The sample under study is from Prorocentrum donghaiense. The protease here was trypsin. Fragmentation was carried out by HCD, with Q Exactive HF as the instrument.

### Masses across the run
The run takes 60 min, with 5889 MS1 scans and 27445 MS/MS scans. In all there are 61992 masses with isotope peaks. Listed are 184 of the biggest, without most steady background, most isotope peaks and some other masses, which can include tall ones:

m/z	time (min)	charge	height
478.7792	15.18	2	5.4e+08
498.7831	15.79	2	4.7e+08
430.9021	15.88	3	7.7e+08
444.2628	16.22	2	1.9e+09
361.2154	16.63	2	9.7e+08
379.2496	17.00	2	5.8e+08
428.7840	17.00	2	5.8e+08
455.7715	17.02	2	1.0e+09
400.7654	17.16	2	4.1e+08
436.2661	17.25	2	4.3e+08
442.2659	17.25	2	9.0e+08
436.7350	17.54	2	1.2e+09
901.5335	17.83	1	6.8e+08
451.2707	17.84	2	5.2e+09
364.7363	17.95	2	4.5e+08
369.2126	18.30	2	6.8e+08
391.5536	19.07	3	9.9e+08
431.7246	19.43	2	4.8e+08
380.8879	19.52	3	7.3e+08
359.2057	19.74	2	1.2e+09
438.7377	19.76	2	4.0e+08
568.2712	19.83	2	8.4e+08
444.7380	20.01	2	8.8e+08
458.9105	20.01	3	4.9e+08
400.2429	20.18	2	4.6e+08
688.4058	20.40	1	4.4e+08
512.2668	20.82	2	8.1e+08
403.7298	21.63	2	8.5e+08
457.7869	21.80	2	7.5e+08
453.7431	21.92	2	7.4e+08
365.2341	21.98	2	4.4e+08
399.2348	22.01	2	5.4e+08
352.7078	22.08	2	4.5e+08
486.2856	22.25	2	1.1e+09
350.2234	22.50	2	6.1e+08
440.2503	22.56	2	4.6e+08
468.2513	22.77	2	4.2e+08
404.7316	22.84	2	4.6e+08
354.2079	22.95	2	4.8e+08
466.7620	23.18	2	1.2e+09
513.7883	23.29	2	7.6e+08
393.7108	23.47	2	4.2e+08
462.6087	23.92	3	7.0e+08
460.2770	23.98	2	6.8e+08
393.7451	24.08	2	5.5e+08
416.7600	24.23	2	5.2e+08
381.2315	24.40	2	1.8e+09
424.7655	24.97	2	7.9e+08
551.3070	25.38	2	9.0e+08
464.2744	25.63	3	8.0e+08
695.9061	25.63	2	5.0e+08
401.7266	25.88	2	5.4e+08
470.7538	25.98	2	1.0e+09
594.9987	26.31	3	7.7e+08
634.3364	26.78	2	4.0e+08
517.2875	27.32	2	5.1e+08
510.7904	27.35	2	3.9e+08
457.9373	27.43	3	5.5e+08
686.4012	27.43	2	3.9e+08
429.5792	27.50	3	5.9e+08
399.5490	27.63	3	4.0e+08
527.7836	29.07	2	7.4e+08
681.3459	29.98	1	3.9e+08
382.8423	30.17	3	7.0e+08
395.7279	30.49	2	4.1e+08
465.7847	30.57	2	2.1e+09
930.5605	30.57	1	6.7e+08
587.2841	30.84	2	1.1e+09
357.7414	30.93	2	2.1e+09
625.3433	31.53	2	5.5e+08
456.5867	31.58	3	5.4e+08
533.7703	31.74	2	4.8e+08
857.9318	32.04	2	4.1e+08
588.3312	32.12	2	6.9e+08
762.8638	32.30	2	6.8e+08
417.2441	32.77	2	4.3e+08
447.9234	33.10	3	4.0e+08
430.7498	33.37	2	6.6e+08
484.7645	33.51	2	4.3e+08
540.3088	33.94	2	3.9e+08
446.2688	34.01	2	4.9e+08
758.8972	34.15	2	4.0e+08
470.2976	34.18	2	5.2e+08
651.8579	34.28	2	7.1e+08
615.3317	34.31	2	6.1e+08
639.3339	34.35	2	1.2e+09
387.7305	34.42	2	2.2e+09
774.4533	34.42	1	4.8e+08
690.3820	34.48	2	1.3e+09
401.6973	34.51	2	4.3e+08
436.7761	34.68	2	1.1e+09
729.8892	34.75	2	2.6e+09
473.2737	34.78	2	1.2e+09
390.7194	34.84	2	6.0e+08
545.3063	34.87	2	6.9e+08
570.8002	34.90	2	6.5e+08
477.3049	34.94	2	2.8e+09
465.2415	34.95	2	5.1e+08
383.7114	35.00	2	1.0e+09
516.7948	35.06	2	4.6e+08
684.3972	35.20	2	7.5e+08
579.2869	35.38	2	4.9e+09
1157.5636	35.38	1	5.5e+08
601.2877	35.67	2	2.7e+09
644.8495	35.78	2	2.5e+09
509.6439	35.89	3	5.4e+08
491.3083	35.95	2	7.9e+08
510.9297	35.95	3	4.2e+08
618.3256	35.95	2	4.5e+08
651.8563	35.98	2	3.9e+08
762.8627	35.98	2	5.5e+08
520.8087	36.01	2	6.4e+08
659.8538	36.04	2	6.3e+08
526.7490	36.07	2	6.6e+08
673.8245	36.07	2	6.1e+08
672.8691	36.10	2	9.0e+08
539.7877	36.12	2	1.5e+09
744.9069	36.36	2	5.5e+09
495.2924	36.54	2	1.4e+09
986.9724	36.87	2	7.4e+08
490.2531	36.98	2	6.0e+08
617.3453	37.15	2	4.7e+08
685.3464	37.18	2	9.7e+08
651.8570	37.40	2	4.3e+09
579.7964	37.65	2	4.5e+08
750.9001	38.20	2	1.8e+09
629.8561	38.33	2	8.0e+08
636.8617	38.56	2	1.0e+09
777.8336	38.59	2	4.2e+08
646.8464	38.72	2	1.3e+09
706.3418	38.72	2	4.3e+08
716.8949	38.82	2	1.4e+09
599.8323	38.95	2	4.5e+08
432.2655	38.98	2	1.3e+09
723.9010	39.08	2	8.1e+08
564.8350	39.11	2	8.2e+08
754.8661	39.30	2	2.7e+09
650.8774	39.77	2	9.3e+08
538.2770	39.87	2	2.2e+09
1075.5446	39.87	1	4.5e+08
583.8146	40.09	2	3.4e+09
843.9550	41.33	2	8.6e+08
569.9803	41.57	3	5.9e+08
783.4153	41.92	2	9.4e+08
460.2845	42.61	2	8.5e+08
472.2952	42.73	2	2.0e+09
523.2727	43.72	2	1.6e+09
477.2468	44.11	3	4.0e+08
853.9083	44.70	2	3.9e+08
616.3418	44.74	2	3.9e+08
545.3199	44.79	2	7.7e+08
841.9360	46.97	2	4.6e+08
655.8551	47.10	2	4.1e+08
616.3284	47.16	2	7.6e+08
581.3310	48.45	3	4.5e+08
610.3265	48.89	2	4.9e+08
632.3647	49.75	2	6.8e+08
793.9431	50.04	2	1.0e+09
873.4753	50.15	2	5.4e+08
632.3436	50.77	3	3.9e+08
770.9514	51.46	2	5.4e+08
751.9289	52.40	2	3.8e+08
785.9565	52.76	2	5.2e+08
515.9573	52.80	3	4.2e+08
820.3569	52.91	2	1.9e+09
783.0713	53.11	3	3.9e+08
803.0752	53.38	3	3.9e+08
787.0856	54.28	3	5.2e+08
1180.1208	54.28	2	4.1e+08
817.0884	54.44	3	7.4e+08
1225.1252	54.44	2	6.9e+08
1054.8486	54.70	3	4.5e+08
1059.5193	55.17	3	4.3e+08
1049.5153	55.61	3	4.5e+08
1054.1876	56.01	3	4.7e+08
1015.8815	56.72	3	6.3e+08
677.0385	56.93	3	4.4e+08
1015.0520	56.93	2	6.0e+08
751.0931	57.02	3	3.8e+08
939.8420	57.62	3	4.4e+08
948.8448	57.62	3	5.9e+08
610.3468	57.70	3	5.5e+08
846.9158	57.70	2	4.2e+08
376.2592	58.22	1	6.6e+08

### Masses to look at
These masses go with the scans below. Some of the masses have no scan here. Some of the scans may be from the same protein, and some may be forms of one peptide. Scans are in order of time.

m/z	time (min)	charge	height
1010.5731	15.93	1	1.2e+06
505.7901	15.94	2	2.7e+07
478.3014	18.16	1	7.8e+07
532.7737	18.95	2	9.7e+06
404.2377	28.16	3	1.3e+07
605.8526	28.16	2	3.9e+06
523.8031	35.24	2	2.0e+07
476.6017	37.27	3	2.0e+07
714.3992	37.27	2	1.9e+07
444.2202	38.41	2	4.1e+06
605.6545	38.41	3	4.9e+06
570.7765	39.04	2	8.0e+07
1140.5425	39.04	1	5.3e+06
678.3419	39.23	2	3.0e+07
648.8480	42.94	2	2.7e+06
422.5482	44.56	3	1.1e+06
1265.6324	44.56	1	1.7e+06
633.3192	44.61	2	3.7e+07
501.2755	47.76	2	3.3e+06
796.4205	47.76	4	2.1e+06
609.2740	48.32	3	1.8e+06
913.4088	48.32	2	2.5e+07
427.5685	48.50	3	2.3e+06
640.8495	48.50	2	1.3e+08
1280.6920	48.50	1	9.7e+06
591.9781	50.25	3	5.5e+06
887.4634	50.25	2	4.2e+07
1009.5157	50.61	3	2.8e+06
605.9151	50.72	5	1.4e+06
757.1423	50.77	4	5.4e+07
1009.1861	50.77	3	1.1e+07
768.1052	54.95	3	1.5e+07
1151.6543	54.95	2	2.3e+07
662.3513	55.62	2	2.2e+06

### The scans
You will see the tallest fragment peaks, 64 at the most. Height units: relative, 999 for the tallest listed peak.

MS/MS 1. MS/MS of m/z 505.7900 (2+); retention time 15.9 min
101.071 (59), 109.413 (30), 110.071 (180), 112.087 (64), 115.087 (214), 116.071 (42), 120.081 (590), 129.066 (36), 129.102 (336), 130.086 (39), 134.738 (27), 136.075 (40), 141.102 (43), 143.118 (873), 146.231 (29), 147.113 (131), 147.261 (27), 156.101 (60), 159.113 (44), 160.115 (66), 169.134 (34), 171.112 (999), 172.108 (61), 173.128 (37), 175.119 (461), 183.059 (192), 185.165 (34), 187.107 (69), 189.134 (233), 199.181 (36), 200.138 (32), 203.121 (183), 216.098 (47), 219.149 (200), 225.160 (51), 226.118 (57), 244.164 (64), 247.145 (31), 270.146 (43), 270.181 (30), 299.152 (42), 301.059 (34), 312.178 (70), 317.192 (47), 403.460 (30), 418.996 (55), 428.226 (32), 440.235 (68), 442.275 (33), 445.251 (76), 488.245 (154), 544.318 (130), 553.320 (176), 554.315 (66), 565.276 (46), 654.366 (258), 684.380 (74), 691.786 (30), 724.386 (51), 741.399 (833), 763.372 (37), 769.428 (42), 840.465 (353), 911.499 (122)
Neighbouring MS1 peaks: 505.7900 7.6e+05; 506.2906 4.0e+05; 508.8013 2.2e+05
Assignments:
- Imm-Q, 101.07
- Imm-H, 110.07
- Imm-R-NH3, 112.09
- a(2), 143.12
- internal VS-CO, 159.11
- b(2), 171.11
- y(1), 175.12
- internal VS, 187.11
- b(3), 270.18
- y(2), 312.18
- y(3), 440.24
- y(4), 553.32
- y(5), 654.37
- y(6), 741.40
- y(7), 840.47
- y(8), 911.50
Putative IDs:
* VAVSTLQHR, probability 99%

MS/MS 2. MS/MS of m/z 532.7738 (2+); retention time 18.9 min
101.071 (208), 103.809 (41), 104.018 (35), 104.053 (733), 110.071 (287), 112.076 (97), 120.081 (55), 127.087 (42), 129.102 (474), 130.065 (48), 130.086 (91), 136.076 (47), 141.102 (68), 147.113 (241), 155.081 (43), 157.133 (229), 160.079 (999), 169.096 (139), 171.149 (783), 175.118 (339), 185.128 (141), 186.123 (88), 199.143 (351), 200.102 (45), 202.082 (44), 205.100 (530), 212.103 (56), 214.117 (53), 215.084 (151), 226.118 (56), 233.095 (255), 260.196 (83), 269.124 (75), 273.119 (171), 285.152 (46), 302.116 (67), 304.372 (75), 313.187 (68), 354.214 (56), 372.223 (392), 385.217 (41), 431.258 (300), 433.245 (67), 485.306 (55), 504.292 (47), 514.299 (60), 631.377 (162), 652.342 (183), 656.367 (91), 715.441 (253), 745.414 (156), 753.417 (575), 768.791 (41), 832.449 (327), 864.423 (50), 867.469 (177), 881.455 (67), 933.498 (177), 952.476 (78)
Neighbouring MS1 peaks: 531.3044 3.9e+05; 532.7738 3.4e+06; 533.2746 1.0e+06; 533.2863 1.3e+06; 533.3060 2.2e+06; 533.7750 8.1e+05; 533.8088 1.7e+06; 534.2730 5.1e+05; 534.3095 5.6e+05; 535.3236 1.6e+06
Assignments:
- Imm-M, 104.05
- y(1)-H2O, 129.10
- y(1)-NH3, 130.09
- y(1), 147.11
- a(2), 205.10
- b(2)-H2O, 215.08
- b(2), 233.10
- y(2), 260.20
- internal TGN, 273.12
- b(3)-H2O, 302.12
- y(4), 431.26
- y(5)-H2O, 514.30
- y(6), 631.38
- y(7), 745.41
- y(8), 832.45
- y(9), 933.50
Putative IDs:
* MTSNVTGNLK, probability 99%

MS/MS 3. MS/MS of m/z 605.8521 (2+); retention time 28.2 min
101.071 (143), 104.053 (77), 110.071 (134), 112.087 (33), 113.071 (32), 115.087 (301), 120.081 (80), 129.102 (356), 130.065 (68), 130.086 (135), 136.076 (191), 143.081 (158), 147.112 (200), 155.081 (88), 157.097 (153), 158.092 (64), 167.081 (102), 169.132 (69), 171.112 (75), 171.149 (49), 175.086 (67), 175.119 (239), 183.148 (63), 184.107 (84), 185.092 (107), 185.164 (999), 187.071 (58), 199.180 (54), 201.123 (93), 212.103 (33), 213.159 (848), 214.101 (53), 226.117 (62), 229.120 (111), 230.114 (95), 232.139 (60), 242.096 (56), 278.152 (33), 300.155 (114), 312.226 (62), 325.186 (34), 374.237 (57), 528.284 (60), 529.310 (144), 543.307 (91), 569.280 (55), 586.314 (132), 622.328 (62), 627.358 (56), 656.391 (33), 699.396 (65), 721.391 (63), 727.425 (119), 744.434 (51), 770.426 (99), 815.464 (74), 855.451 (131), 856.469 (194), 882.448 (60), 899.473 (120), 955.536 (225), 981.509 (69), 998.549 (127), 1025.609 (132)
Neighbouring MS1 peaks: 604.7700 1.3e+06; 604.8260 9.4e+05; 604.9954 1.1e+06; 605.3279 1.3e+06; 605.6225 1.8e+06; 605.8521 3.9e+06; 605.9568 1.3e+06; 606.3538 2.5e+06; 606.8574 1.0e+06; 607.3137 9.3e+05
Assignments:
- Imm-M, 104.05
- Imm-H, 110.07
- y(1)-H2O, 129.10
- y(1)-NH3, 130.09
- y(1), 147.11
- a(2), 185.16
- internal VE-CO, 201.12
- b(2), 213.16
- internal VE, 229.12
- y(2), 278.15
- internal VEA, 300.16
- b(3), 312.23
- y(4)-NH3, 569.28
- y(4), 586.31
- y(5), 699.40
- b(7)-H2O, 744.43
- y(6), 770.43
- y(7)-NH3, 882.45
- y(7), 899.47
- y(8)-NH3, 981.51
- y(8), 998.55
Putative IDs:
* VLVEAIHK(carb)MK, probability 90%

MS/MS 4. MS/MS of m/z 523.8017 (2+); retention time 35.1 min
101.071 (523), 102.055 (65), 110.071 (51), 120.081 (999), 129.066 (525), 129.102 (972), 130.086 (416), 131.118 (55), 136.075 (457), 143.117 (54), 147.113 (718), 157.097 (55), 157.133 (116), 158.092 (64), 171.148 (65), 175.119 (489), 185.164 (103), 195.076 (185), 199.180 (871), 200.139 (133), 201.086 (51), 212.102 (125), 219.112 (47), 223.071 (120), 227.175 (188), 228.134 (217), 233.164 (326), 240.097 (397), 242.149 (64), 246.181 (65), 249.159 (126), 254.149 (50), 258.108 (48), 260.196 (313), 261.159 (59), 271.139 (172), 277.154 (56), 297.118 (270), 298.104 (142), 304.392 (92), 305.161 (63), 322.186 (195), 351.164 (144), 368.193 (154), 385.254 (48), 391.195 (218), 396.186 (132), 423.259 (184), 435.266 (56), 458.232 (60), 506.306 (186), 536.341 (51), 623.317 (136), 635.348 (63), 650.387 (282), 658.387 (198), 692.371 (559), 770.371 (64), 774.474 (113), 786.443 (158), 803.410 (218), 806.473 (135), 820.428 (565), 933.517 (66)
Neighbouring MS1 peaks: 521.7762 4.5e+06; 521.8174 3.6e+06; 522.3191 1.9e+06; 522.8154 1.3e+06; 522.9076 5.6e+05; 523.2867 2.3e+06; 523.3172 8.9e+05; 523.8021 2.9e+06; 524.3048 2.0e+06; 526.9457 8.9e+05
Assignments:
- Imm-Q, 101.07
- Imm-E, 102.06
- Imm-F, 120.08
- y(1)-NH3, 158.09
- y(1), 175.12
- a(2), 199.18
- b(2), 227.18
- internal GEA-H2O, 240.10
- internal GEA, 258.11
- y(2)-NH3, 305.16
- y(2), 322.19
- y(3), 435.27
- y(4), 506.31
- y(5), 635.35
- y(6), 692.37
- y(7)-NH3, 803.41
- y(7), 820.43
- y(8), 933.52
Putative IDs:
* LLQGEALFR, probability 99%

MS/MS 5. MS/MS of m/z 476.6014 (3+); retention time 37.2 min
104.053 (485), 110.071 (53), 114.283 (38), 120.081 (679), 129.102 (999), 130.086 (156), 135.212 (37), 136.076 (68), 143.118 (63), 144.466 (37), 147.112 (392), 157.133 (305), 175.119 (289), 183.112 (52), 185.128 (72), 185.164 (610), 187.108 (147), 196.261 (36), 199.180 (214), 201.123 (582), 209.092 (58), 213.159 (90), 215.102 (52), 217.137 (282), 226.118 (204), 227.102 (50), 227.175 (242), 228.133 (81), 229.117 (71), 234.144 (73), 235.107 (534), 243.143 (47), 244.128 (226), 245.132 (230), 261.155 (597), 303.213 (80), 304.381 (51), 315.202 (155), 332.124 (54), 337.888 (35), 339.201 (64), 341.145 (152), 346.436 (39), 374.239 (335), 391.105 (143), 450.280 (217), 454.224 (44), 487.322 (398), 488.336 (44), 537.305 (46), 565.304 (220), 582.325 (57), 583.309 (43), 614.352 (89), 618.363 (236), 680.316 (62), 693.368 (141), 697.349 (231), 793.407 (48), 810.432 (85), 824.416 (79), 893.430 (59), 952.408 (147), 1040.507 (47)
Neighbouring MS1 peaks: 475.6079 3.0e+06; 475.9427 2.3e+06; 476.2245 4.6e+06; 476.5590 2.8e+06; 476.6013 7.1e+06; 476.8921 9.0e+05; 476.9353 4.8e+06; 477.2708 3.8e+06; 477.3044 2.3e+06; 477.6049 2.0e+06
Assignments:
- Imm-M, 104.05
- y(1)-H2O, 129.10
- y(1)-NH3, 130.09
- y(1), 147.11
- a(2), 201.12
- b(2), 229.12
- y(2)-H2O, 243.14
- y(2)-NH3, 244.13
- y(2), 261.16
- b(3)-H2O, 339.20
- internal PEN, 341.15
- y(3), 374.24
- y(4), 487.32
- b(5), 583.31
- y(5), 618.36
- b(6), 697.35
- b(7)-NH3, 793.41
- b(7), 810.43
Putative IDs:
* DLKPENLMLLNK, probability 99%

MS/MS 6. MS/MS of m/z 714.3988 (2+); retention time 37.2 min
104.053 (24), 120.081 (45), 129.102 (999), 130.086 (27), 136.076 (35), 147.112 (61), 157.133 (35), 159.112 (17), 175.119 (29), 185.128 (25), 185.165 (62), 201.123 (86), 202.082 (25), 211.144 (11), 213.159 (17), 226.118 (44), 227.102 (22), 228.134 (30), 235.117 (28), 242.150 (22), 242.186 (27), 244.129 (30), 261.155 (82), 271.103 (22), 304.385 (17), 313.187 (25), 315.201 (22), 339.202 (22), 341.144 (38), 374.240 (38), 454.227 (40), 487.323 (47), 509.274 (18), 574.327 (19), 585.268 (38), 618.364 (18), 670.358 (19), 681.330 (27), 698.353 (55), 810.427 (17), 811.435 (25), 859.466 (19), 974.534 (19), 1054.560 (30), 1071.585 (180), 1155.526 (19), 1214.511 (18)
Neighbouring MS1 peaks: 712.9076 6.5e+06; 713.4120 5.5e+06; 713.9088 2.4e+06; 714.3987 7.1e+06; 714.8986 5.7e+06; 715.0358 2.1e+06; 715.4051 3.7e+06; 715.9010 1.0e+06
The same neutral mass as scan 5, in a different charge state and at about the same time. The peaks in common include that scan's b(7), y(1), y(2), y(3), y(4) and y(5).
Assignments:
- Imm-M, 104.05
- y(1)-H2O, 129.10
- y(1)-NH3, 130.09
- y(1), 147.11
- a(2), 201.12
- y(2)-NH3, 244.13
- y(2), 261.16
- b(3)-H2O, 339.20
- internal PEN, 341.14
- y(3), 374.24
- internal PENL, 454.23
- y(4), 487.32
- internal PENLM, 585.27
- y(5), 618.36
- internal PENLML, 698.35
- b(7), 810.43
- y(8), 974.53
- b(9), 1054.56
- y(9), 1071.59
Putative IDs:
* DLKPENLMLLNK, probability 95%

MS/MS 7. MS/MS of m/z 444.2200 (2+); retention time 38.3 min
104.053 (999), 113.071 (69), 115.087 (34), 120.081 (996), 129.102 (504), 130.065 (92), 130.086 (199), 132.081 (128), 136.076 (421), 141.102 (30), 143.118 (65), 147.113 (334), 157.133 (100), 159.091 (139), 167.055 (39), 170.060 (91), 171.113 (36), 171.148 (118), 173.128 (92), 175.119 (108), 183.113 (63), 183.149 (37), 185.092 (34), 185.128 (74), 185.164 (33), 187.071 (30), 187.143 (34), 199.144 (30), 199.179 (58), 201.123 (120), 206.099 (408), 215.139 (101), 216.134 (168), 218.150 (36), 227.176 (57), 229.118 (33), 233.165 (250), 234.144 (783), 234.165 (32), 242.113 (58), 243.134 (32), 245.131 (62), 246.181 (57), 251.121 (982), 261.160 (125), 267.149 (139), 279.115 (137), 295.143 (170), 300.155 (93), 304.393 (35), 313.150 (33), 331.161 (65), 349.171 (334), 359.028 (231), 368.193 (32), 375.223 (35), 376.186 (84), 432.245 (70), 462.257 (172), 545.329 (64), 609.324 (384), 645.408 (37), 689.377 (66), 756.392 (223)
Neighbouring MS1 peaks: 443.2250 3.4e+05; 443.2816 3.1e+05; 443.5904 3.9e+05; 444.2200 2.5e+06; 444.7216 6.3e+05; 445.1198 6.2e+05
Assignments:
- Imm-M, 104.05
- Imm-F, 120.08
- y(1)-H2O, 129.10
- y(1)-NH3, 130.09
- y(1), 147.11
- internal LD-CO, 201.12
- y(2)-H2O, 216.13
- internal LD, 229.12
- internal FL-CO, 233.17
- y(2), 234.14
- a(2), 251.12
- internal FL, 261.16
- internal FF-CO, 267.15
- b(2), 279.12
- internal FF, 295.14
- y(3)-H2O, 331.16
- y(3), 349.17
- internal FLD, 376.19
- y(4), 462.26
- y(5), 609.32
- y(6), 756.39
Putative IDs:
* MFFLDSK, probability 99%

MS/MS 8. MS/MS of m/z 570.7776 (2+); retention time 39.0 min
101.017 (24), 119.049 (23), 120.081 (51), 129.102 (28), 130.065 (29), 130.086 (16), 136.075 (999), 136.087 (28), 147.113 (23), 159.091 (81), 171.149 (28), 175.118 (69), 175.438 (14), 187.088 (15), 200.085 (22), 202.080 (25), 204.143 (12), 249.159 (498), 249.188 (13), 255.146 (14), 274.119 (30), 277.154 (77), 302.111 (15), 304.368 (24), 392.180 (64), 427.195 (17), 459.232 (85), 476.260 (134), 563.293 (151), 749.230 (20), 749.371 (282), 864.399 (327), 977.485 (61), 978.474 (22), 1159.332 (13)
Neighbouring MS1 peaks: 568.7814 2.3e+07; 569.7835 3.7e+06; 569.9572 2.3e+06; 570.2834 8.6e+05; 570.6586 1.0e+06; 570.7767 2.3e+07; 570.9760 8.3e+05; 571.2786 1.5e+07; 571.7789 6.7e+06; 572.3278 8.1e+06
Assignments:
- Imm-F, 120.08
- Imm-Y, 136.08
- Imm-W, 159.09
- y(1), 175.12
- a(2), 249.16
- internal WS, 274.12
- b(2), 277.15
- internal DW, 302.11
- b(3), 392.18
- y(4)-NH3, 459.23
- y(4), 476.26
- y(5), 563.29
- y(6), 749.37
- y(7), 864.40
- y(8), 977.49
Putative IDs:
* YLDWSPGFR, probability 99%

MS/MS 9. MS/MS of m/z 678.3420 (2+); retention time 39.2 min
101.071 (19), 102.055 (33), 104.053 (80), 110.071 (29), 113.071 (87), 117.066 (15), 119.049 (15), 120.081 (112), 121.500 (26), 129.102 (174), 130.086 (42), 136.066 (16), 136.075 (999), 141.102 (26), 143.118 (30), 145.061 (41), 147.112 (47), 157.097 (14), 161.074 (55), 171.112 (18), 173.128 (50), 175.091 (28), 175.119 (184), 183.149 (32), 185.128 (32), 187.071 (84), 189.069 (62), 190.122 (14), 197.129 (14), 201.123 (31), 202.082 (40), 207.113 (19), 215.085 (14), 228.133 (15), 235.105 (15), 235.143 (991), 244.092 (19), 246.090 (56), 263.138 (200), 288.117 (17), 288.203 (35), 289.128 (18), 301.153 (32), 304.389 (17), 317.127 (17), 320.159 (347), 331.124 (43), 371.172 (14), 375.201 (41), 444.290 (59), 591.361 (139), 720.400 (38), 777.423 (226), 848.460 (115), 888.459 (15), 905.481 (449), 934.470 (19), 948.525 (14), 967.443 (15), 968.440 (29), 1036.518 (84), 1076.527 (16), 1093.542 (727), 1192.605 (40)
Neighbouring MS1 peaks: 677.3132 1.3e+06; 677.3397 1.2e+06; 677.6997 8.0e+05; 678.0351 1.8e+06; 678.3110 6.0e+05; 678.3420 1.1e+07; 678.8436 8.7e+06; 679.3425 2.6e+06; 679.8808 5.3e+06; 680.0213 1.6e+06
Assignments:
- Imm-E, 102.06
- Imm-M, 104.05
- Imm-F, 120.08
- internal VG-CO, 129.10
- Imm-Y, 136.08
- internal VG, 157.10
- internal GM-CO, 161.07
- internal GE, 187.07
- internal GM, 189.07
- a(2), 235.14
- internal GMG, 246.09
- b(2), 263.14
- y(2), 288.20
- internal GMGA, 317.13
- b(3), 320.16
- y(4), 444.29
- y(5), 591.36
- y(6), 720.40
- y(7), 777.42
- y(8), 848.46
- y(9)-NH3, 888.46
- y(9), 905.48
- y(10), 1036.52
- y(11), 1093.54
- y(12), 1192.61
Putative IDs:
* YVGMGAGEFGVVR(me), probability 30%

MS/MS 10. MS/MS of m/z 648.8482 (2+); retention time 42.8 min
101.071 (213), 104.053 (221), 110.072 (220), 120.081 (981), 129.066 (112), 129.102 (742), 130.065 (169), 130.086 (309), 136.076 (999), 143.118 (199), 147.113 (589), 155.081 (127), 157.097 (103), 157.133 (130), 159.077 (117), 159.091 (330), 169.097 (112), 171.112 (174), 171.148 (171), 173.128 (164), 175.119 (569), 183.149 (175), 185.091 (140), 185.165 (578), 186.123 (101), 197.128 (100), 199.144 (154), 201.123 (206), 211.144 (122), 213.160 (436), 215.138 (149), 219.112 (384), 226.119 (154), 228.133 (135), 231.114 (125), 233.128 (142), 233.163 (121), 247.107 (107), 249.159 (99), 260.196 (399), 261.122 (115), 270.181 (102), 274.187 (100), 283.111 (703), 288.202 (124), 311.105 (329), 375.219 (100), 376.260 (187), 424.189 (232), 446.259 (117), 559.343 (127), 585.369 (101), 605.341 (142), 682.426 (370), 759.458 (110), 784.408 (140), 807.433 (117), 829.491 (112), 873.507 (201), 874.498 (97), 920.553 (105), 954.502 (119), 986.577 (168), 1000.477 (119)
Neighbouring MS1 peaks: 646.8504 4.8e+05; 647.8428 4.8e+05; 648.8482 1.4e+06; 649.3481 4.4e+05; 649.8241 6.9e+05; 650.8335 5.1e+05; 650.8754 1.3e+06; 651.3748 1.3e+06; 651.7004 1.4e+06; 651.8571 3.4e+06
Assignments:
- Imm-M, 104.05
- y(1)-H2O, 129.10
- y(1)-NH3, 130.09
- Imm-Y, 136.08
- y(1), 147.11
- b(2)-CH4SO, 247.11
- y(2), 260.20
- a(2), 283.11
- b(2), 311.11
- y(3), 375.22
- b(3), 424.19
- y(4), 446.26
- y(5), 559.34
- y(7), 759.46
- y(8), 873.51
- y(9), 986.58
Putative IDs:
* M(ox)YLNTVLADIK, probability 99%

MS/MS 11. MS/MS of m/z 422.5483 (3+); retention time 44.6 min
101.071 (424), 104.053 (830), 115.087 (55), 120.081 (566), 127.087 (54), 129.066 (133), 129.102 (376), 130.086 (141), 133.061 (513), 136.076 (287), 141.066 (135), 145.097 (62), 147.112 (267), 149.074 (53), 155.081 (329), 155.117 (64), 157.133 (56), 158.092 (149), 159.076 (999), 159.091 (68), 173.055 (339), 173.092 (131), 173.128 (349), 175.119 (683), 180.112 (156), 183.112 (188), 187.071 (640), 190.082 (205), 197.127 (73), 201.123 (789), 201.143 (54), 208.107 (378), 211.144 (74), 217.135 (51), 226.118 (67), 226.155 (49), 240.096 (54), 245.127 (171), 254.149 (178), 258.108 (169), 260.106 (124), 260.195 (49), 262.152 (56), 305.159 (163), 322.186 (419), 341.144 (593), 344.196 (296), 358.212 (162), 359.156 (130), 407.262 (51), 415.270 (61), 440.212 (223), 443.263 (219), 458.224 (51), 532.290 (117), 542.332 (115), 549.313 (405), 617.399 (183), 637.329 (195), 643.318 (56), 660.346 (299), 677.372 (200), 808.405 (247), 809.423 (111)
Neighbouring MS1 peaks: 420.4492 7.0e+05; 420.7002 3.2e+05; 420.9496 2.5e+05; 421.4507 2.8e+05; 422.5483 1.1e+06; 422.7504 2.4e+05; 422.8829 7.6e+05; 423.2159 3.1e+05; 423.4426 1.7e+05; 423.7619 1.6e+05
Assignments:
- Imm-Q, 101.07
- Imm-M, 104.05
- Imm-F, 120.08
- internal AT-CO, 145.10
- internal AT-H2O, 155.08
- y(1)-NH3, 158.09
- a(2), 159.08
- internal AT, 173.09
- internal TV-CO, 173.13
- y(1), 175.12
- internal TV-H2O, 183.11
- b(2), 187.07
- internal TV, 201.12
- b(3)-H2O, 240.10
- b(3), 258.11
- internal MQ, 260.11
- y(2)-NH3, 305.16
- y(2), 322.19
- b(4)-H2O, 341.14
- b(4), 359.16
- b(5)-H2O, 440.21
- b(5), 458.22
- y(4)-NH3, 532.29
- y(4), 549.31
- y(5)-NH3, 660.35
- y(5), 677.37
- y(6), 808.41
Putative IDs:
* DAATVMQQVFR, probability 99%

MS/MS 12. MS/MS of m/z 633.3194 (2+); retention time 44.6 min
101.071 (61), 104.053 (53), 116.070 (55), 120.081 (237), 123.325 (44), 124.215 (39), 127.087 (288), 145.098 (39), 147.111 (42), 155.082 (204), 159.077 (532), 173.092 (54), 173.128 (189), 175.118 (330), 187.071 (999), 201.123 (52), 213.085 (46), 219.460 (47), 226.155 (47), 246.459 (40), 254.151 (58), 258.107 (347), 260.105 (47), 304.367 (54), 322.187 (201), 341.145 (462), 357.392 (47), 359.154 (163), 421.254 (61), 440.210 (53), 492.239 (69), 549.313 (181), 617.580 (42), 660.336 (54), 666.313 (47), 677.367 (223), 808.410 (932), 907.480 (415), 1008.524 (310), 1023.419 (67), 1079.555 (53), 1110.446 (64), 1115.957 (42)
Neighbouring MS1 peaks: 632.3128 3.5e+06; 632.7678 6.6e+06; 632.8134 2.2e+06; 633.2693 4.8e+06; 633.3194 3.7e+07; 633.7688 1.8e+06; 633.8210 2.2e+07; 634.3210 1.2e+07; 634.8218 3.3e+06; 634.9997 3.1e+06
The same neutral mass as scan 11, in a different charge state and at about the same time. Recurring here: scan 11's b(2), b(3), b(4), y(1), y(2), y(4), y(5) and y(6).
Assignments:
- Imm-Q, 101.07
- Imm-M, 104.05
- Imm-F, 120.08
- internal AT-CO, 145.10
- internal AT-H2O, 155.08
- a(2), 159.08
- internal AT, 173.09
- internal TV-CO, 173.13
- y(1), 175.12
- b(2), 187.07
- internal TV, 201.12
- b(3), 258.11
- internal MQ, 260.11
- y(2), 322.19
- b(4)-H2O, 341.15
- b(4), 359.15
- y(3), 421.25
- b(5)-H2O, 440.21
- y(4), 549.31
- y(5), 677.37
- y(6), 808.41
- y(7), 907.48
- y(8), 1008.52
- y(9), 1079.56
Putative IDs:
* DAATVMQQVFR, probability 99%

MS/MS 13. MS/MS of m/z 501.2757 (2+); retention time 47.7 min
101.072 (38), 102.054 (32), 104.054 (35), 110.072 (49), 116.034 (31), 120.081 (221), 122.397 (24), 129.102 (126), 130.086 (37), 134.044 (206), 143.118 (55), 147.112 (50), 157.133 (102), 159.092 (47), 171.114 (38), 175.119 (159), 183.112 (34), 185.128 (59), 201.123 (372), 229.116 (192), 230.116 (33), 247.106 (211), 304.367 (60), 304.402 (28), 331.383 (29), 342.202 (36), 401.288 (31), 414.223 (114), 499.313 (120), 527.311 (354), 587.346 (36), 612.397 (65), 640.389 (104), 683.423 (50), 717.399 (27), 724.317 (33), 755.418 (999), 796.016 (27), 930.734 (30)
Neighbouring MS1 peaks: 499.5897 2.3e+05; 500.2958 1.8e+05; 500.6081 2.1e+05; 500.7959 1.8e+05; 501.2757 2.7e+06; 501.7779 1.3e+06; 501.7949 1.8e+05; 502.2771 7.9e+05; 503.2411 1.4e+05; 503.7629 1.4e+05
Assignments: none
Putative IDs: no confident match

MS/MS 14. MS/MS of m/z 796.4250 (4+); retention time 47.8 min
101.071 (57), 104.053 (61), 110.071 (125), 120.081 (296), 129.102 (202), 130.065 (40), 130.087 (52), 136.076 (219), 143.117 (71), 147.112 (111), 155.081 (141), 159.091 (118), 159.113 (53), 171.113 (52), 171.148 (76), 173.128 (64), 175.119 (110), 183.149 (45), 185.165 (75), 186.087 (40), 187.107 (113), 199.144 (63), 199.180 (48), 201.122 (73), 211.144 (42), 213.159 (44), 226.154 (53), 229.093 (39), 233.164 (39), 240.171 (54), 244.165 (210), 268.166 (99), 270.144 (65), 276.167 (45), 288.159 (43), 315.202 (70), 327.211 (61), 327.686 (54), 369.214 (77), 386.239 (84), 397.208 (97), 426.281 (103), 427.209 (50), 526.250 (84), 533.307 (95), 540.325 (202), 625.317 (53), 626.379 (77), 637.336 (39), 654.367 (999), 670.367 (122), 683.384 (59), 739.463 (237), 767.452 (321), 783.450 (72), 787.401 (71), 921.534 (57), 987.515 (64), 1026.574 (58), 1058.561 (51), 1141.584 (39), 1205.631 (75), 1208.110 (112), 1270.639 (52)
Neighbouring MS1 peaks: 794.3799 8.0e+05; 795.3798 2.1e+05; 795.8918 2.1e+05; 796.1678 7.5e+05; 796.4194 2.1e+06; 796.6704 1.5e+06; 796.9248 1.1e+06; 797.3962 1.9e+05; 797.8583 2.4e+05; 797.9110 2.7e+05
Assignments:
- Imm-M, 104.05
- Imm-H, 110.07
- Imm-F, 120.08
- y(1)-H2O, 129.10
- y(1)-NH3, 130.09
- internal LG-CO, 143.12
- y(1), 147.11
- internal PG, 155.08
- internal SV-CO, 159.11
- internal LG, 171.11
- internal IP-CO, 183.15
- internal VI-CO, 185.17
- internal SV, 187.11
- internal IP, 211.14
- internal VI, 213.16
- y(2)-H2O, 226.15
- internal NN, 229.09
- y(2), 244.17
- internal IPG, 268.17
- y(3), 315.20
- b(3), 327.21
- b(6)++, 327.69
- y(4)-NH3, 369.21
- y(4), 386.24
- internal PGIE, 397.21
- b(4), 426.28
- internal HFAA, 427.21
- internal PGIEE, 526.25
- y(5), 533.31
- b(5), 540.33
- internal PGIEEV, 625.32
- b(6)-NH3, 637.34
- b(6), 654.37
- y(6), 670.37
- b(7), 767.45
- y(7), 783.45
- b(9), 921.53
- y(10), 1026.57
- y(22)++, 1208.11
- y(12), 1270.64
Putative IDs:
* RLGVNNIPGIEEVNMFKEDGSVIHFAAPK as its M+1 isotope, probability 90%

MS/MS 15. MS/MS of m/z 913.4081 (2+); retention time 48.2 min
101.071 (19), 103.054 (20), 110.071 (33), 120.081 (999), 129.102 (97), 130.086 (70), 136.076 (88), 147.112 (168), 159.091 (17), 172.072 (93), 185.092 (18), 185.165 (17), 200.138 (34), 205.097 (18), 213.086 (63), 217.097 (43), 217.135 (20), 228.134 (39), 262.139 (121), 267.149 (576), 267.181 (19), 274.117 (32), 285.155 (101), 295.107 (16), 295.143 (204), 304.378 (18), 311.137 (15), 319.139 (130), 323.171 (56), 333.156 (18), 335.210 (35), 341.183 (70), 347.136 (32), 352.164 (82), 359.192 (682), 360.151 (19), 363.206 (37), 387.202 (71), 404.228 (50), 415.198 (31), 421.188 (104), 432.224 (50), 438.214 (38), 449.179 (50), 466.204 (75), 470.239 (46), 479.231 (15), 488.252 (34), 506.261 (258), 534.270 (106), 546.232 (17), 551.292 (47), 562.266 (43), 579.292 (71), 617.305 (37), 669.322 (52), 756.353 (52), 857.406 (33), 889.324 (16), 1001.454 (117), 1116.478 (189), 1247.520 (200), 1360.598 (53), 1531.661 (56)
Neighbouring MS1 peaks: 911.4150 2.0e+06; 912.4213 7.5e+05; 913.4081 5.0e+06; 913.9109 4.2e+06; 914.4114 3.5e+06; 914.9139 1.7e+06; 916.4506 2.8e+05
Assignments:
- Imm-F, 120.08
- y(1)-H2O, 129.10
- y(1)-NH3, 130.09
- Imm-Y, 136.08
- y(1), 147.11
- internal GN, 172.07
- internal PD-CO, 185.09
- internal NL-CO, 200.14
- internal FG, 205.10
- internal PD, 213.09
- internal NL, 228.13
- y(2), 262.14
- a(2), 267.15
- internal GNL, 285.16
- b(2), 295.14
- internal YF, 311.14
- internal FGN, 319.14
- y(3)-H2O, 341.18
- b(3), 352.16
- y(3), 359.19
- internal FPD, 360.15
- internal FGNL, 432.22
- a(4), 438.21
- b(4)-NH3, 449.18
- b(4), 466.20
- y(4)-H2O, 488.25
- y(4), 506.26
- a(5), 551.29
- b(5)-NH3, 562.27
- b(5), 579.29
- y(5), 669.32
- y(6), 756.35
- y(7), 857.41
- y(9), 1001.45
- y(10), 1116.48
- y(11), 1247.52
- y(12), 1360.60
- y(14), 1531.66
Putative IDs:
* FFGNLMDSGTSYFPDK, probability 99%

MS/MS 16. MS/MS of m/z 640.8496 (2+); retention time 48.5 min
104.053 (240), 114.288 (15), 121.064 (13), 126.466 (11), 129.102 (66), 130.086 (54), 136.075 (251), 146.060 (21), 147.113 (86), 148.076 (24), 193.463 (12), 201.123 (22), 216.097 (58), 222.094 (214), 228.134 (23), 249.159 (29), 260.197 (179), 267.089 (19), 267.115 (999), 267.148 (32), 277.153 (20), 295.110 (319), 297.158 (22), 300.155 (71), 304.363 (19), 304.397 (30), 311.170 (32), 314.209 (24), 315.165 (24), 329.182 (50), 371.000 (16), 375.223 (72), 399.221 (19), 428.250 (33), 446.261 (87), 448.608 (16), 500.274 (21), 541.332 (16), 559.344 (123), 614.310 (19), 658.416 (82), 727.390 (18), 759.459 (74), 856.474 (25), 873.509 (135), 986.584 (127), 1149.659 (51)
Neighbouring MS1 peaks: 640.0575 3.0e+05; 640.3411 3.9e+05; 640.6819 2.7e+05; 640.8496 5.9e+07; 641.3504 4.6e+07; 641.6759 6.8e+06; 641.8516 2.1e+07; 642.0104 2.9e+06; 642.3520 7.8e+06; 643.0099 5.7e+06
Relative to scan 10, this peptide measures about 16.00 Da lighter. Shared peaks include scan 10's y(1), y(2), y(3), y(4), y(5), y(7), y(8) and y(9). Shifted by that mass: that scan's b(2) to 295.11.
Assignments:
- Imm-M, 104.05
- y(1)-H2O, 129.10
- y(1)-NH3, 130.09
- Imm-Y, 136.08
- y(1), 147.11
- internal TV, 201.12
- internal NT, 216.10
- internal LN, 228.13
- internal YL-CO, 249.16
- y(2), 260.20
- a(2), 267.12
- internal YL, 277.15
- b(2), 295.11
- internal NTV-H2O, 297.16
- internal LAD, 300.16
- internal LNT-H2O, 311.17
- internal TVL, 314.21
- internal NTV, 315.17
- internal LNT, 329.18
- y(3), 375.22
- internal VLAD, 399.22
- y(4)-H2O, 428.25
- y(4), 446.26
- y(5)-H2O, 541.33
- y(5), 559.34
- y(6), 658.42
- y(7), 759.46
- y(8)-NH3, 856.47
- y(8), 873.51
- y(9), 986.58
- y(10), 1149.66
Putative IDs:
* MYLNTVLADIK, probability 99%

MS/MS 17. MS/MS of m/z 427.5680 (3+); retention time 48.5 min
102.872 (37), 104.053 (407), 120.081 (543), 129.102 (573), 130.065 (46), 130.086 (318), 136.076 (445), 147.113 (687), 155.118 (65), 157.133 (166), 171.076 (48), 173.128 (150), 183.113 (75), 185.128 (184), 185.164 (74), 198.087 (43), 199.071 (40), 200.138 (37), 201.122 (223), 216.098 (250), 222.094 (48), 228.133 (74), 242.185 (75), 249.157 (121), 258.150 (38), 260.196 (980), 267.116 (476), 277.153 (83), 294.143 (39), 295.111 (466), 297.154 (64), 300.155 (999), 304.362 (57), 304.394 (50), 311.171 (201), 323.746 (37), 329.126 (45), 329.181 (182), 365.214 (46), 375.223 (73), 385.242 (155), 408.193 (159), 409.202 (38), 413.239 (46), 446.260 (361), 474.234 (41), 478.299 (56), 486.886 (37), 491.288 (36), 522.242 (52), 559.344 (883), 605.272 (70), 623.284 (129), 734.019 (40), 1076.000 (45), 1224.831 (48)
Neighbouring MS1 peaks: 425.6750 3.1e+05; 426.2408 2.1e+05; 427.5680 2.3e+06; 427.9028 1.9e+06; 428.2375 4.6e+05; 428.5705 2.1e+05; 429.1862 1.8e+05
The same neutral mass as scan 16, in a different charge state and at about the same time. Recurring here: that scan's b(2), y(1), y(2), y(3), y(4) and y(5).
Assignments:
- Imm-M, 104.05
- y(1)-H2O, 129.10
- y(1)-NH3, 130.09
- Imm-Y, 136.08
- y(1), 147.11
- internal LA-CO, 157.13
- internal TV-CO, 173.13
- internal TV-H2O, 183.11
- internal LA, 185.13
- internal NT-H2O, 198.09
- internal LN-CO, 200.14
- internal TV, 201.12
- internal NT, 216.10
- internal LN, 228.13
- y(2)-H2O, 242.19
- internal YL-CO, 249.16
- y(2), 260.20
- a(2), 267.12
- internal YL, 277.15
- b(2), 295.11
- internal LAD, 300.16
- internal LNT-H2O, 311.17
- internal LNT, 329.18
- y(3), 375.22
- internal TVLA, 385.24
- b(3), 408.19
- internal LADI, 413.24
- y(4), 446.26
- b(4), 522.24
- y(5), 559.34
- b(5)-H2O, 605.27
- b(5), 623.28
Putative IDs:
* MYLNTVLADIK, probability 99%

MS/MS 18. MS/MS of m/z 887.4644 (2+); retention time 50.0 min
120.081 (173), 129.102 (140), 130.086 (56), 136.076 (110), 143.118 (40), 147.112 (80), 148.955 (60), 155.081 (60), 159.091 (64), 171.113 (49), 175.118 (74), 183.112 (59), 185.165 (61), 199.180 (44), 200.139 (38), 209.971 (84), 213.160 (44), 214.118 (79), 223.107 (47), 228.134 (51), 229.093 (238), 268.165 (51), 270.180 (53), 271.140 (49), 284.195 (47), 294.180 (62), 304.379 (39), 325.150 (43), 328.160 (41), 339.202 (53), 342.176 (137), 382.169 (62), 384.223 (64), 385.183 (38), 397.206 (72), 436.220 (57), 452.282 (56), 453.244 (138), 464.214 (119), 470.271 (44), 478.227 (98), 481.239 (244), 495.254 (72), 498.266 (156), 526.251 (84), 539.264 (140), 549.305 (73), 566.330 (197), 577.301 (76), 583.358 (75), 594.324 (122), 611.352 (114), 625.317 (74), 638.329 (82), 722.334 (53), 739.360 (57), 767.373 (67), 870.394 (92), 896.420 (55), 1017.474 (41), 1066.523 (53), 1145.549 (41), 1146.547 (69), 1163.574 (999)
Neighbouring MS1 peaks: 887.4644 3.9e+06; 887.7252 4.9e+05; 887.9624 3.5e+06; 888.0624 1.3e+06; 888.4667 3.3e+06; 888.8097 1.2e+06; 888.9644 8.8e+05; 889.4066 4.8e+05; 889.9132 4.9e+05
Assignments:
- Imm-F, 120.08
- y(1)-H2O, 129.10
- y(1)-NH3, 130.09
- a(2), 143.12
- y(1), 147.11
- internal PG, 155.08
- b(2), 171.11
- internal NI-CO, 200.14
- internal VN, 214.12
- internal NI, 228.13
- internal NN, 229.09
- internal IPG, 268.17
- b(3), 270.18
- internal GVN, 271.14
- y(2), 294.18
- internal VNN, 328.16
- internal NNI, 342.18
- b(4), 384.22
- internal GVNN, 385.18
- internal PGIE, 397.21
- a(5), 470.27
- b(5)-NH3, 481.24
- b(5), 498.27
- internal PGIEE, 526.25
- y(4), 539.26
- a(6), 583.36
- b(6)-NH3, 594.32
- b(6), 611.35
- internal PGIEEV, 625.32
- y(5), 638.33
- y(6), 767.37
- y(7), 896.42
- y(9), 1066.52
- y(10)-NH3, 1146.55
- y(10), 1163.57
Putative IDs:
* LGVNNIPGIEEVNMFK, probability 99%

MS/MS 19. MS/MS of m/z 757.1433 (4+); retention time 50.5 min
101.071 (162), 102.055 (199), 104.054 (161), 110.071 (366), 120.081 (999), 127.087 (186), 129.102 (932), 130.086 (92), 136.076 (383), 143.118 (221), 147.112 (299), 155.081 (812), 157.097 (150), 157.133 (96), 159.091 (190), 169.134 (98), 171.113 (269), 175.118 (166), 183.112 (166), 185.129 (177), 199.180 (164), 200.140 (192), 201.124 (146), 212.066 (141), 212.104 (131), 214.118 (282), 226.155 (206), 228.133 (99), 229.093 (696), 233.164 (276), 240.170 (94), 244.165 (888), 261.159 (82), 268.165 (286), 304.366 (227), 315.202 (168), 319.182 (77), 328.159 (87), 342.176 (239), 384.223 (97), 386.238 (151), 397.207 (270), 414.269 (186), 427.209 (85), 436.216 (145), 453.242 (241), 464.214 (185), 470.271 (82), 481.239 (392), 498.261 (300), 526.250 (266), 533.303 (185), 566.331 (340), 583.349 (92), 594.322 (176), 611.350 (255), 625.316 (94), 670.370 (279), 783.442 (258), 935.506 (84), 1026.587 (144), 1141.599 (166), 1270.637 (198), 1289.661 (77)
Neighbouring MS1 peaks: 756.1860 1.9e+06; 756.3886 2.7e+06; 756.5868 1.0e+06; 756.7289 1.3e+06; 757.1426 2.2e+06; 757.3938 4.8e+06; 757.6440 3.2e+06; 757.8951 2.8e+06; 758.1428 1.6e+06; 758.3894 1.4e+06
Relative to scan 18, the neutral mass is about 1251.63 Da heavier. Recurring here: that scan's b(2), b(4), b(5), b(6) and y(1).
Assignments:
- Imm-E, 102.06
- Imm-M, 104.05
- Imm-H, 110.07
- Imm-F, 120.08
- y(1)-H2O, 129.10
- y(1)-NH3, 130.09
- a(2), 143.12
- y(1), 147.11
- b(2), 171.11
- y(2)-H2O, 226.16
- y(2), 244.17
- internal IPG, 268.17
- y(3), 315.20
- internal VNN, 328.16
- internal NNI, 342.18
- b(4), 384.22
- y(4), 386.24
- internal PGIE, 397.21
- internal HFAA, 427.21
- a(5), 470.27
- b(5)-NH3, 481.24
- b(5), 498.26
- internal PGIEE, 526.25
- y(5), 533.30
- b(6)-NH3, 594.32
- b(6), 611.35
- internal PGIEEV, 625.32
- y(6), 670.37
- y(7), 783.44
- y(11), 1141.60
- y(12), 1270.64
Putative IDs:
* LGVNNIPGIEEVNMFKEDGSVIHFAAPK, probability 99%

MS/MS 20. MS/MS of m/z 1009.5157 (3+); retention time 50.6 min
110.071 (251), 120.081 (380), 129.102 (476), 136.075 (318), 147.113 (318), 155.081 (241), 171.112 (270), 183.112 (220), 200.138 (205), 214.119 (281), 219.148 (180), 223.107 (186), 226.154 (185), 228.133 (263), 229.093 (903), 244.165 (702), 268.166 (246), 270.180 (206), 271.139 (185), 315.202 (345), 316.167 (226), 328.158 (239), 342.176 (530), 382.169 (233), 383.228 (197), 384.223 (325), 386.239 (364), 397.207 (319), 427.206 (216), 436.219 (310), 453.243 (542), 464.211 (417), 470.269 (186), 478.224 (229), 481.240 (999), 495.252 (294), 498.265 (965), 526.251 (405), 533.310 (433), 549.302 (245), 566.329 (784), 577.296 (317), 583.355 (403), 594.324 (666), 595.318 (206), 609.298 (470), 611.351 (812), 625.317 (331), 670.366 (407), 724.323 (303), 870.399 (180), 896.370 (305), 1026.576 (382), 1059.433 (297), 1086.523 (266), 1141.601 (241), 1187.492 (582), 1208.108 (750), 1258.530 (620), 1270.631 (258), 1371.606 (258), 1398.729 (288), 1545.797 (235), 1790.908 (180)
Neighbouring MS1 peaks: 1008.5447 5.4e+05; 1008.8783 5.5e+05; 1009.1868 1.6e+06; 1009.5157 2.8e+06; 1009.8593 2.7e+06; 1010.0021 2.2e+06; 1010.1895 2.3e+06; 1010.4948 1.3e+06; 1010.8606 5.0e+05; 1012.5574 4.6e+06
Assignments:
- Imm-H, 110.07
- Imm-F, 120.08
- y(1)-H2O, 129.10
- y(1), 147.11
- internal PG, 155.08
- b(2), 171.11
- internal NI-CO, 200.14
- internal VN, 214.12
- y(2)-H2O, 226.15
- internal NI, 228.13
- internal NN, 229.09
- y(2), 244.17
- internal IPG, 268.17
- b(3), 270.18
- internal GVN, 271.14
- y(3), 315.20
- internal VNN, 328.16
- internal NNI, 342.18
- b(4), 384.22
- y(4), 386.24
- internal PGIE, 397.21
- internal HFAA, 427.21
- a(5), 470.27
- b(5)-NH3, 481.24
- b(5), 498.27
- internal PGIEE, 526.25
- y(5), 533.31
- a(6), 583.36
- b(6)-NH3, 594.32
- b(6), 611.35
- internal PGIEEV, 625.32
- y(6), 670.37
- y(10), 1026.58
- y(11), 1141.60
- y(22)++, 1208.11
- y(12), 1270.63
- y(13), 1398.73
- y(14), 1545.80
- y(16), 1790.91
Putative IDs:
* LGVNNIPGIEEVNMFKEDGSVIHFAAPK as its M+1 isotope, probability 95%

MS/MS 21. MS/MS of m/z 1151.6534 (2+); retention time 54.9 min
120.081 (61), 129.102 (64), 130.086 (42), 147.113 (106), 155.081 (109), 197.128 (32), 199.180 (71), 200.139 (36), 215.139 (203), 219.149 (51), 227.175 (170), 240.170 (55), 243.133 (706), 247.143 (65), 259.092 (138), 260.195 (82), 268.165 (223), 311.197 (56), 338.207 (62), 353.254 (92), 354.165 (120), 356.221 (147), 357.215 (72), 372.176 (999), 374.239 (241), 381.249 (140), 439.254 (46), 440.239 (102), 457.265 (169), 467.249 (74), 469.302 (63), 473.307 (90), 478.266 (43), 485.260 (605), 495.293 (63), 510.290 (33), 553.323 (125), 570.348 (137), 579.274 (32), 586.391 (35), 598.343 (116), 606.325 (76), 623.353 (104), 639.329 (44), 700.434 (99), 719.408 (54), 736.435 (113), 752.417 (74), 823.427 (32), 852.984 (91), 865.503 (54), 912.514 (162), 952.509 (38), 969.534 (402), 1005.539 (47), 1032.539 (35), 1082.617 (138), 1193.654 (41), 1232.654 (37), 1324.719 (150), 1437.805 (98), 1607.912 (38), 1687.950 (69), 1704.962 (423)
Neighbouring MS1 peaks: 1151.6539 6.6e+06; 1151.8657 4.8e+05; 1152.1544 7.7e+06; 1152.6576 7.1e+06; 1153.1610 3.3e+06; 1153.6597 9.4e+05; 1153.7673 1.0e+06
Assignments:
- y(1)-H2O, 129.10
- y(1)-NH3, 130.09
- y(1), 147.11
- internal PG, 155.08
- internal LL-CO, 199.18
- a(2), 215.14
- internal LL, 227.18
- b(2), 243.13
- internal EE, 259.09
- y(2), 260.20
- internal LPG, 268.17
- b(3)-H2O, 354.17
- y(3)-NH3, 357.22
- b(3), 372.18
- y(3), 374.24
- internal LLPG, 381.25
- a(4), 457.27
- b(4)-H2O, 467.25
- y(4), 473.31
- b(4), 485.26
- internal PGIIN, 495.29
- a(5), 570.35
- y(5), 586.39
- b(5), 598.34
- internal PGIINQ, 623.35
- y(6), 700.43
- y(13)++, 719.41
- b(7), 752.42
- y(16)++, 852.98
- b(8), 865.50
- y(8), 912.51
- y(9)-NH3, 952.51
- y(9), 969.53
- y(10), 1082.62
- y(11)-NH3, 1193.65
- y(12), 1324.72
- y(13), 1437.81
- y(15), 1607.91
- y(16), 1704.96
Putative IDs:
* LEELLPGIINQLGPDNLVNLK, probability 99%

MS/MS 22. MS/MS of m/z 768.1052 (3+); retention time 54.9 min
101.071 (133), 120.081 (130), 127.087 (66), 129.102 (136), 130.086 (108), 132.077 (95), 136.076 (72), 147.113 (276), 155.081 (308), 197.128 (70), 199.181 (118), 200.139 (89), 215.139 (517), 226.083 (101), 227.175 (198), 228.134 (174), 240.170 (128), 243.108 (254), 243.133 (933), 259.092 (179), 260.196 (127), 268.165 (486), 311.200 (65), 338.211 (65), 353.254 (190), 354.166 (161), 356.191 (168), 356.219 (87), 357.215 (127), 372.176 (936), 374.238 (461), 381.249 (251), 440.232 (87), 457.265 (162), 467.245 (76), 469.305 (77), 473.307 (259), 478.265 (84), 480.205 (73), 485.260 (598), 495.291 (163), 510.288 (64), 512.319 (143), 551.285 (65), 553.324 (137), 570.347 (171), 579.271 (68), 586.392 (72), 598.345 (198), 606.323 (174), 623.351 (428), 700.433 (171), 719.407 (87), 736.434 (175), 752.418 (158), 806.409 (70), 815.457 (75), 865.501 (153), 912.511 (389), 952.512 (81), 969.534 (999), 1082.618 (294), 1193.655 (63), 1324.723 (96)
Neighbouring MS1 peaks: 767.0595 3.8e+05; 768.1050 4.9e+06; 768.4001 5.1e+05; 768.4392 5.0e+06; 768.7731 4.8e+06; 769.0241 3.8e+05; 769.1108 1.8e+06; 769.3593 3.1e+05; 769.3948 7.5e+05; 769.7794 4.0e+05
Same neutral mass as scan 21, in a different charge state and at about the same time. The peaks in common include scan 21's y(4), y(5), y(6), y(8), y(9), y(10), y(12) and y(13)++.
Assignments:
- Imm-Q, 101.07
- internal PG-CO, 127.09
- y(1)-H2O, 129.10
- y(1)-NH3, 130.09
- y(1), 147.11
- internal PG, 155.08
- internal LL-CO, 199.18
- internal IN-CO, 200.14
- a(2), 215.14
- internal LL, 227.18
- internal IN, 228.13
- internal NQ, 243.11
- b(2), 243.13
- internal EE, 259.09
- y(2), 260.20
- internal LPG, 268.17
- b(3)-H2O, 354.17
- internal INQ, 356.19
- internal ELL, 356.22
- y(3)-NH3, 357.22
- b(3), 372.18
- y(3), 374.24
- internal LLPG, 381.25
- a(4), 457.27
- b(4)-H2O, 467.25
- y(4), 473.31
- b(4), 485.26
- internal PGIIN, 495.29
- a(5), 570.35
- y(5), 586.39
- b(5), 598.35
- internal PGIINQ, 623.35
- y(6), 700.43
- y(13)++, 719.41
- b(7), 752.42
- y(7), 815.46
- b(8), 865.50
- y(8), 912.51
- y(9)-NH3, 952.51
- y(9), 969.53
- y(10), 1082.62
- y(11)-NH3, 1193.66
- y(12), 1324.72
Putative IDs:
* LEELLPGIINQLGPDNLVNLK, probability 99%

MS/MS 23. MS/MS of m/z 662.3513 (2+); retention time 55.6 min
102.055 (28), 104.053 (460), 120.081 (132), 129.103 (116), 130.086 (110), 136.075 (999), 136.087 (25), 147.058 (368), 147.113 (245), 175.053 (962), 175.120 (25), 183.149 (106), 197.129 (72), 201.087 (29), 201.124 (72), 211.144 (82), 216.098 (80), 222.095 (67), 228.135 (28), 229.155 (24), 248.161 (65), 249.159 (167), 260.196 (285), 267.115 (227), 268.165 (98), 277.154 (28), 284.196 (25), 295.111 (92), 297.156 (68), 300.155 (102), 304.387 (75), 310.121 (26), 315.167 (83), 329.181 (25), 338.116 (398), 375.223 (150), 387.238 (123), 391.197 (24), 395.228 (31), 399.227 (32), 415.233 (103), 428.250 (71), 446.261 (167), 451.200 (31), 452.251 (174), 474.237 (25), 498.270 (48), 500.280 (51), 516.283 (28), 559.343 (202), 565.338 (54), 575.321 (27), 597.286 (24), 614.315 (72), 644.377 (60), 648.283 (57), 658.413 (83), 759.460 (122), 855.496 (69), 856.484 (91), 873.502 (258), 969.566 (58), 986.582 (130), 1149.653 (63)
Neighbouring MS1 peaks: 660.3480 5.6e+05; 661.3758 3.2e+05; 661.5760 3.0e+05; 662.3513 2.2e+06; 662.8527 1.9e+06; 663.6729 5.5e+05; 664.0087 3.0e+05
Compared with scan 16, this peptide measures about 43.00 Da heavier. The peaks in common include scan 16's y(3), y(4), y(5), y(6), y(7), y(8), y(9) and y(10). Moved by the same mass: that scan's b(2) to 338.12.
Assignments:
- Imm-M, 104.05
- y(1)-H2O, 129.10
- y(1)-NH3, 130.09
- Imm-Y, 136.08
- a(1), 147.06
- y(1), 147.11
- b(1), 175.05
- internal TV, 201.12
- internal NT, 216.10
- internal LN, 228.14
- internal YL-CO, 249.16
- y(2), 260.20
- internal YL, 277.15
- internal VLA, 284.20
- internal NTV-H2O, 297.16
- internal LAD, 300.16
- a(2), 310.12
- internal NTV, 315.17
- internal LNT, 329.18
- b(2), 338.12
- y(3), 375.22
- internal YLN, 391.20
- y(4)-H2O, 428.25
- y(4), 446.26
- b(3), 451.20
- y(5), 559.34
- b(5)-H2O, 648.28
- y(6), 658.41
- y(7), 759.46
- y(8)-H2O, 855.50
- y(8)-NH3, 856.48
- y(8), 873.50
- y(9)-NH3, 969.57
- y(9), 986.58
- y(10), 1149.65
Putative IDs:
* (carb)-MYLNTVLADIK, probability 90%

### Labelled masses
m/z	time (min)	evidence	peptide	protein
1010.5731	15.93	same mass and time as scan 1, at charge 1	VAVSTLQHR	magnesium chelatase (A0ABN9WVW0)
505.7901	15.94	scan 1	VAVSTLQHR	magnesium chelatase (A0ABN9WVW0)
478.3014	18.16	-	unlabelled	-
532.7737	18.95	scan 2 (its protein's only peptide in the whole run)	MTSNVTGNLK	Derlin (A0ABN9SK54) (rests on one peptide)
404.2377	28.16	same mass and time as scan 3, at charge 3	VLVEAIHK(carb)MK	Ribosomal protein L19 (A0ABN9WTP6)
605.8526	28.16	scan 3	VLVEAIHK(carb)MK	Ribosomal protein L19 (A0ABN9WTP6)
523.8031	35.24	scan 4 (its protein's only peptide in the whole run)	LLQGEALFR	Tetratricopeptide repeat protein (A0ABN9V7T8) (rests on one peptide)
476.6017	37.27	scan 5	DLKPENLMLLNK	Protein kinase domain-containing protein (A0ABN9TJN9)
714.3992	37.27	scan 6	DLKPENLMLLNK	Protein kinase domain-containing protein (A0ABN9TJN9)
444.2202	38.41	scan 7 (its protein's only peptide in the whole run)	MFFLDSK	RanBP2-type domain-containing protein (A0ABN9QS30) (rests on one peptide)
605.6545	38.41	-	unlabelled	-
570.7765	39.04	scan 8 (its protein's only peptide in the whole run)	YLDWSPGFR	TPM domain-containing protein (A0ABN9YBI2) (rests on one peptide)
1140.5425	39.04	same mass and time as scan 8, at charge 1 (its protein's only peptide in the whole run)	YLDWSPGFR	TPM domain-containing protein (A0ABN9YBI2) (rests on one peptide)
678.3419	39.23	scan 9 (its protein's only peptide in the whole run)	YVGMGAGEFGVVR(me) (only a guess)	Reverse transcriptase domain-containing protein (A0ABN9S1L9), if the peptide is right (rests on one peptide)
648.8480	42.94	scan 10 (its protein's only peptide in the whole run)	M(ox)YLNTVLADIK	Uncharacterized protein (A0ABN9V2C1) (rests on one peptide)
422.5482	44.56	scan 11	DAATVMQQVFR	Protein kinase domain-containing protein (A0ABN9TJN9)
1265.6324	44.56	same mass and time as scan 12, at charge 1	DAATVMQQVFR	Protein kinase domain-containing protein (A0ABN9TJN9)
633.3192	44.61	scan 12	DAATVMQQVFR	Protein kinase domain-containing protein (A0ABN9TJN9)
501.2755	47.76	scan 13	unlabelled	-
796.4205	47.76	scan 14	RLGVNNIPGIEEVNMFKEDGSVIHFAAPK as its M+1 isotope	Nascent polypeptide-associated complex subunit beta (A0ABN9XA52)
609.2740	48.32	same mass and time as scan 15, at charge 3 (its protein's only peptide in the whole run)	FFGNLMDSGTSYFPDK	phosphoglucomutase (alpha-D-glucose-1,6-bisphosphate-dependent) (A0ABN9Y2K1) (rests on one peptide)
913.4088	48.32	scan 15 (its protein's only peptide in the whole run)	FFGNLMDSGTSYFPDK	phosphoglucomutase (alpha-D-glucose-1,6-bisphosphate-dependent) (A0ABN9Y2K1) (rests on one peptide)
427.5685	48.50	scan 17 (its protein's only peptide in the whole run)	MYLNTVLADIK	Uncharacterized protein (A0ABN9V2C1) (rests on one peptide)
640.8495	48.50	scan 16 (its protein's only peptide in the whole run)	MYLNTVLADIK	Uncharacterized protein (A0ABN9V2C1) (rests on one peptide)
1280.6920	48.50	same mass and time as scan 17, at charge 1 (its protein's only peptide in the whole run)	MYLNTVLADIK	Uncharacterized protein (A0ABN9V2C1) (rests on one peptide)
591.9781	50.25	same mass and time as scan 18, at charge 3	LGVNNIPGIEEVNMFK	Nascent polypeptide-associated complex subunit beta (A0ABN9XA52)
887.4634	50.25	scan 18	LGVNNIPGIEEVNMFK	Nascent polypeptide-associated complex subunit beta (A0ABN9XA52)
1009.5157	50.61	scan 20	LGVNNIPGIEEVNMFKEDGSVIHFAAPK as its M+1 isotope	Nascent polypeptide-associated complex subunit beta (A0ABN9XA52)
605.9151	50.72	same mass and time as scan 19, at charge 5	LGVNNIPGIEEVNMFKEDGSVIHFAAPK	Nascent polypeptide-associated complex subunit beta (A0ABN9XA52)
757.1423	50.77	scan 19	LGVNNIPGIEEVNMFKEDGSVIHFAAPK	Nascent polypeptide-associated complex subunit beta (A0ABN9XA52)
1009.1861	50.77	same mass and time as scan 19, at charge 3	LGVNNIPGIEEVNMFKEDGSVIHFAAPK	Nascent polypeptide-associated complex subunit beta (A0ABN9XA52)
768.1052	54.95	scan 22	LEELLPGIINQLGPDNLVNLK	Nascent polypeptide-associated complex subunit beta (A0ABN9XA52)
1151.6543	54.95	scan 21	LEELLPGIINQLGPDNLVNLK	Nascent polypeptide-associated complex subunit beta (A0ABN9XA52)
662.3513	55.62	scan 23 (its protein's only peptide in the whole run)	(carb)-MYLNTVLADIK	Uncharacterized protein (A0ABN9V2C1) (rests on one peptide)

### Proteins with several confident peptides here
- Scans 5, 6, 11 and 12: 2 peptides of Protein kinase domain-containing protein (PCOR1329_LOCUS39223, A0ABN9TJN9, Prorocentrum cordatum). These scans cover residues 153-163 and 177-188 of its 387 residues.
- Scans 14, 18, 19, 20, 21 and 22: 4 peptides of Nascent polypeptide-associated complex subunit beta (PCOR1329_LOCUS74879, A0ABN9XA52, Prorocentrum cordatum). These scans cover residues 64-92 and 113-133 of its 170 residues.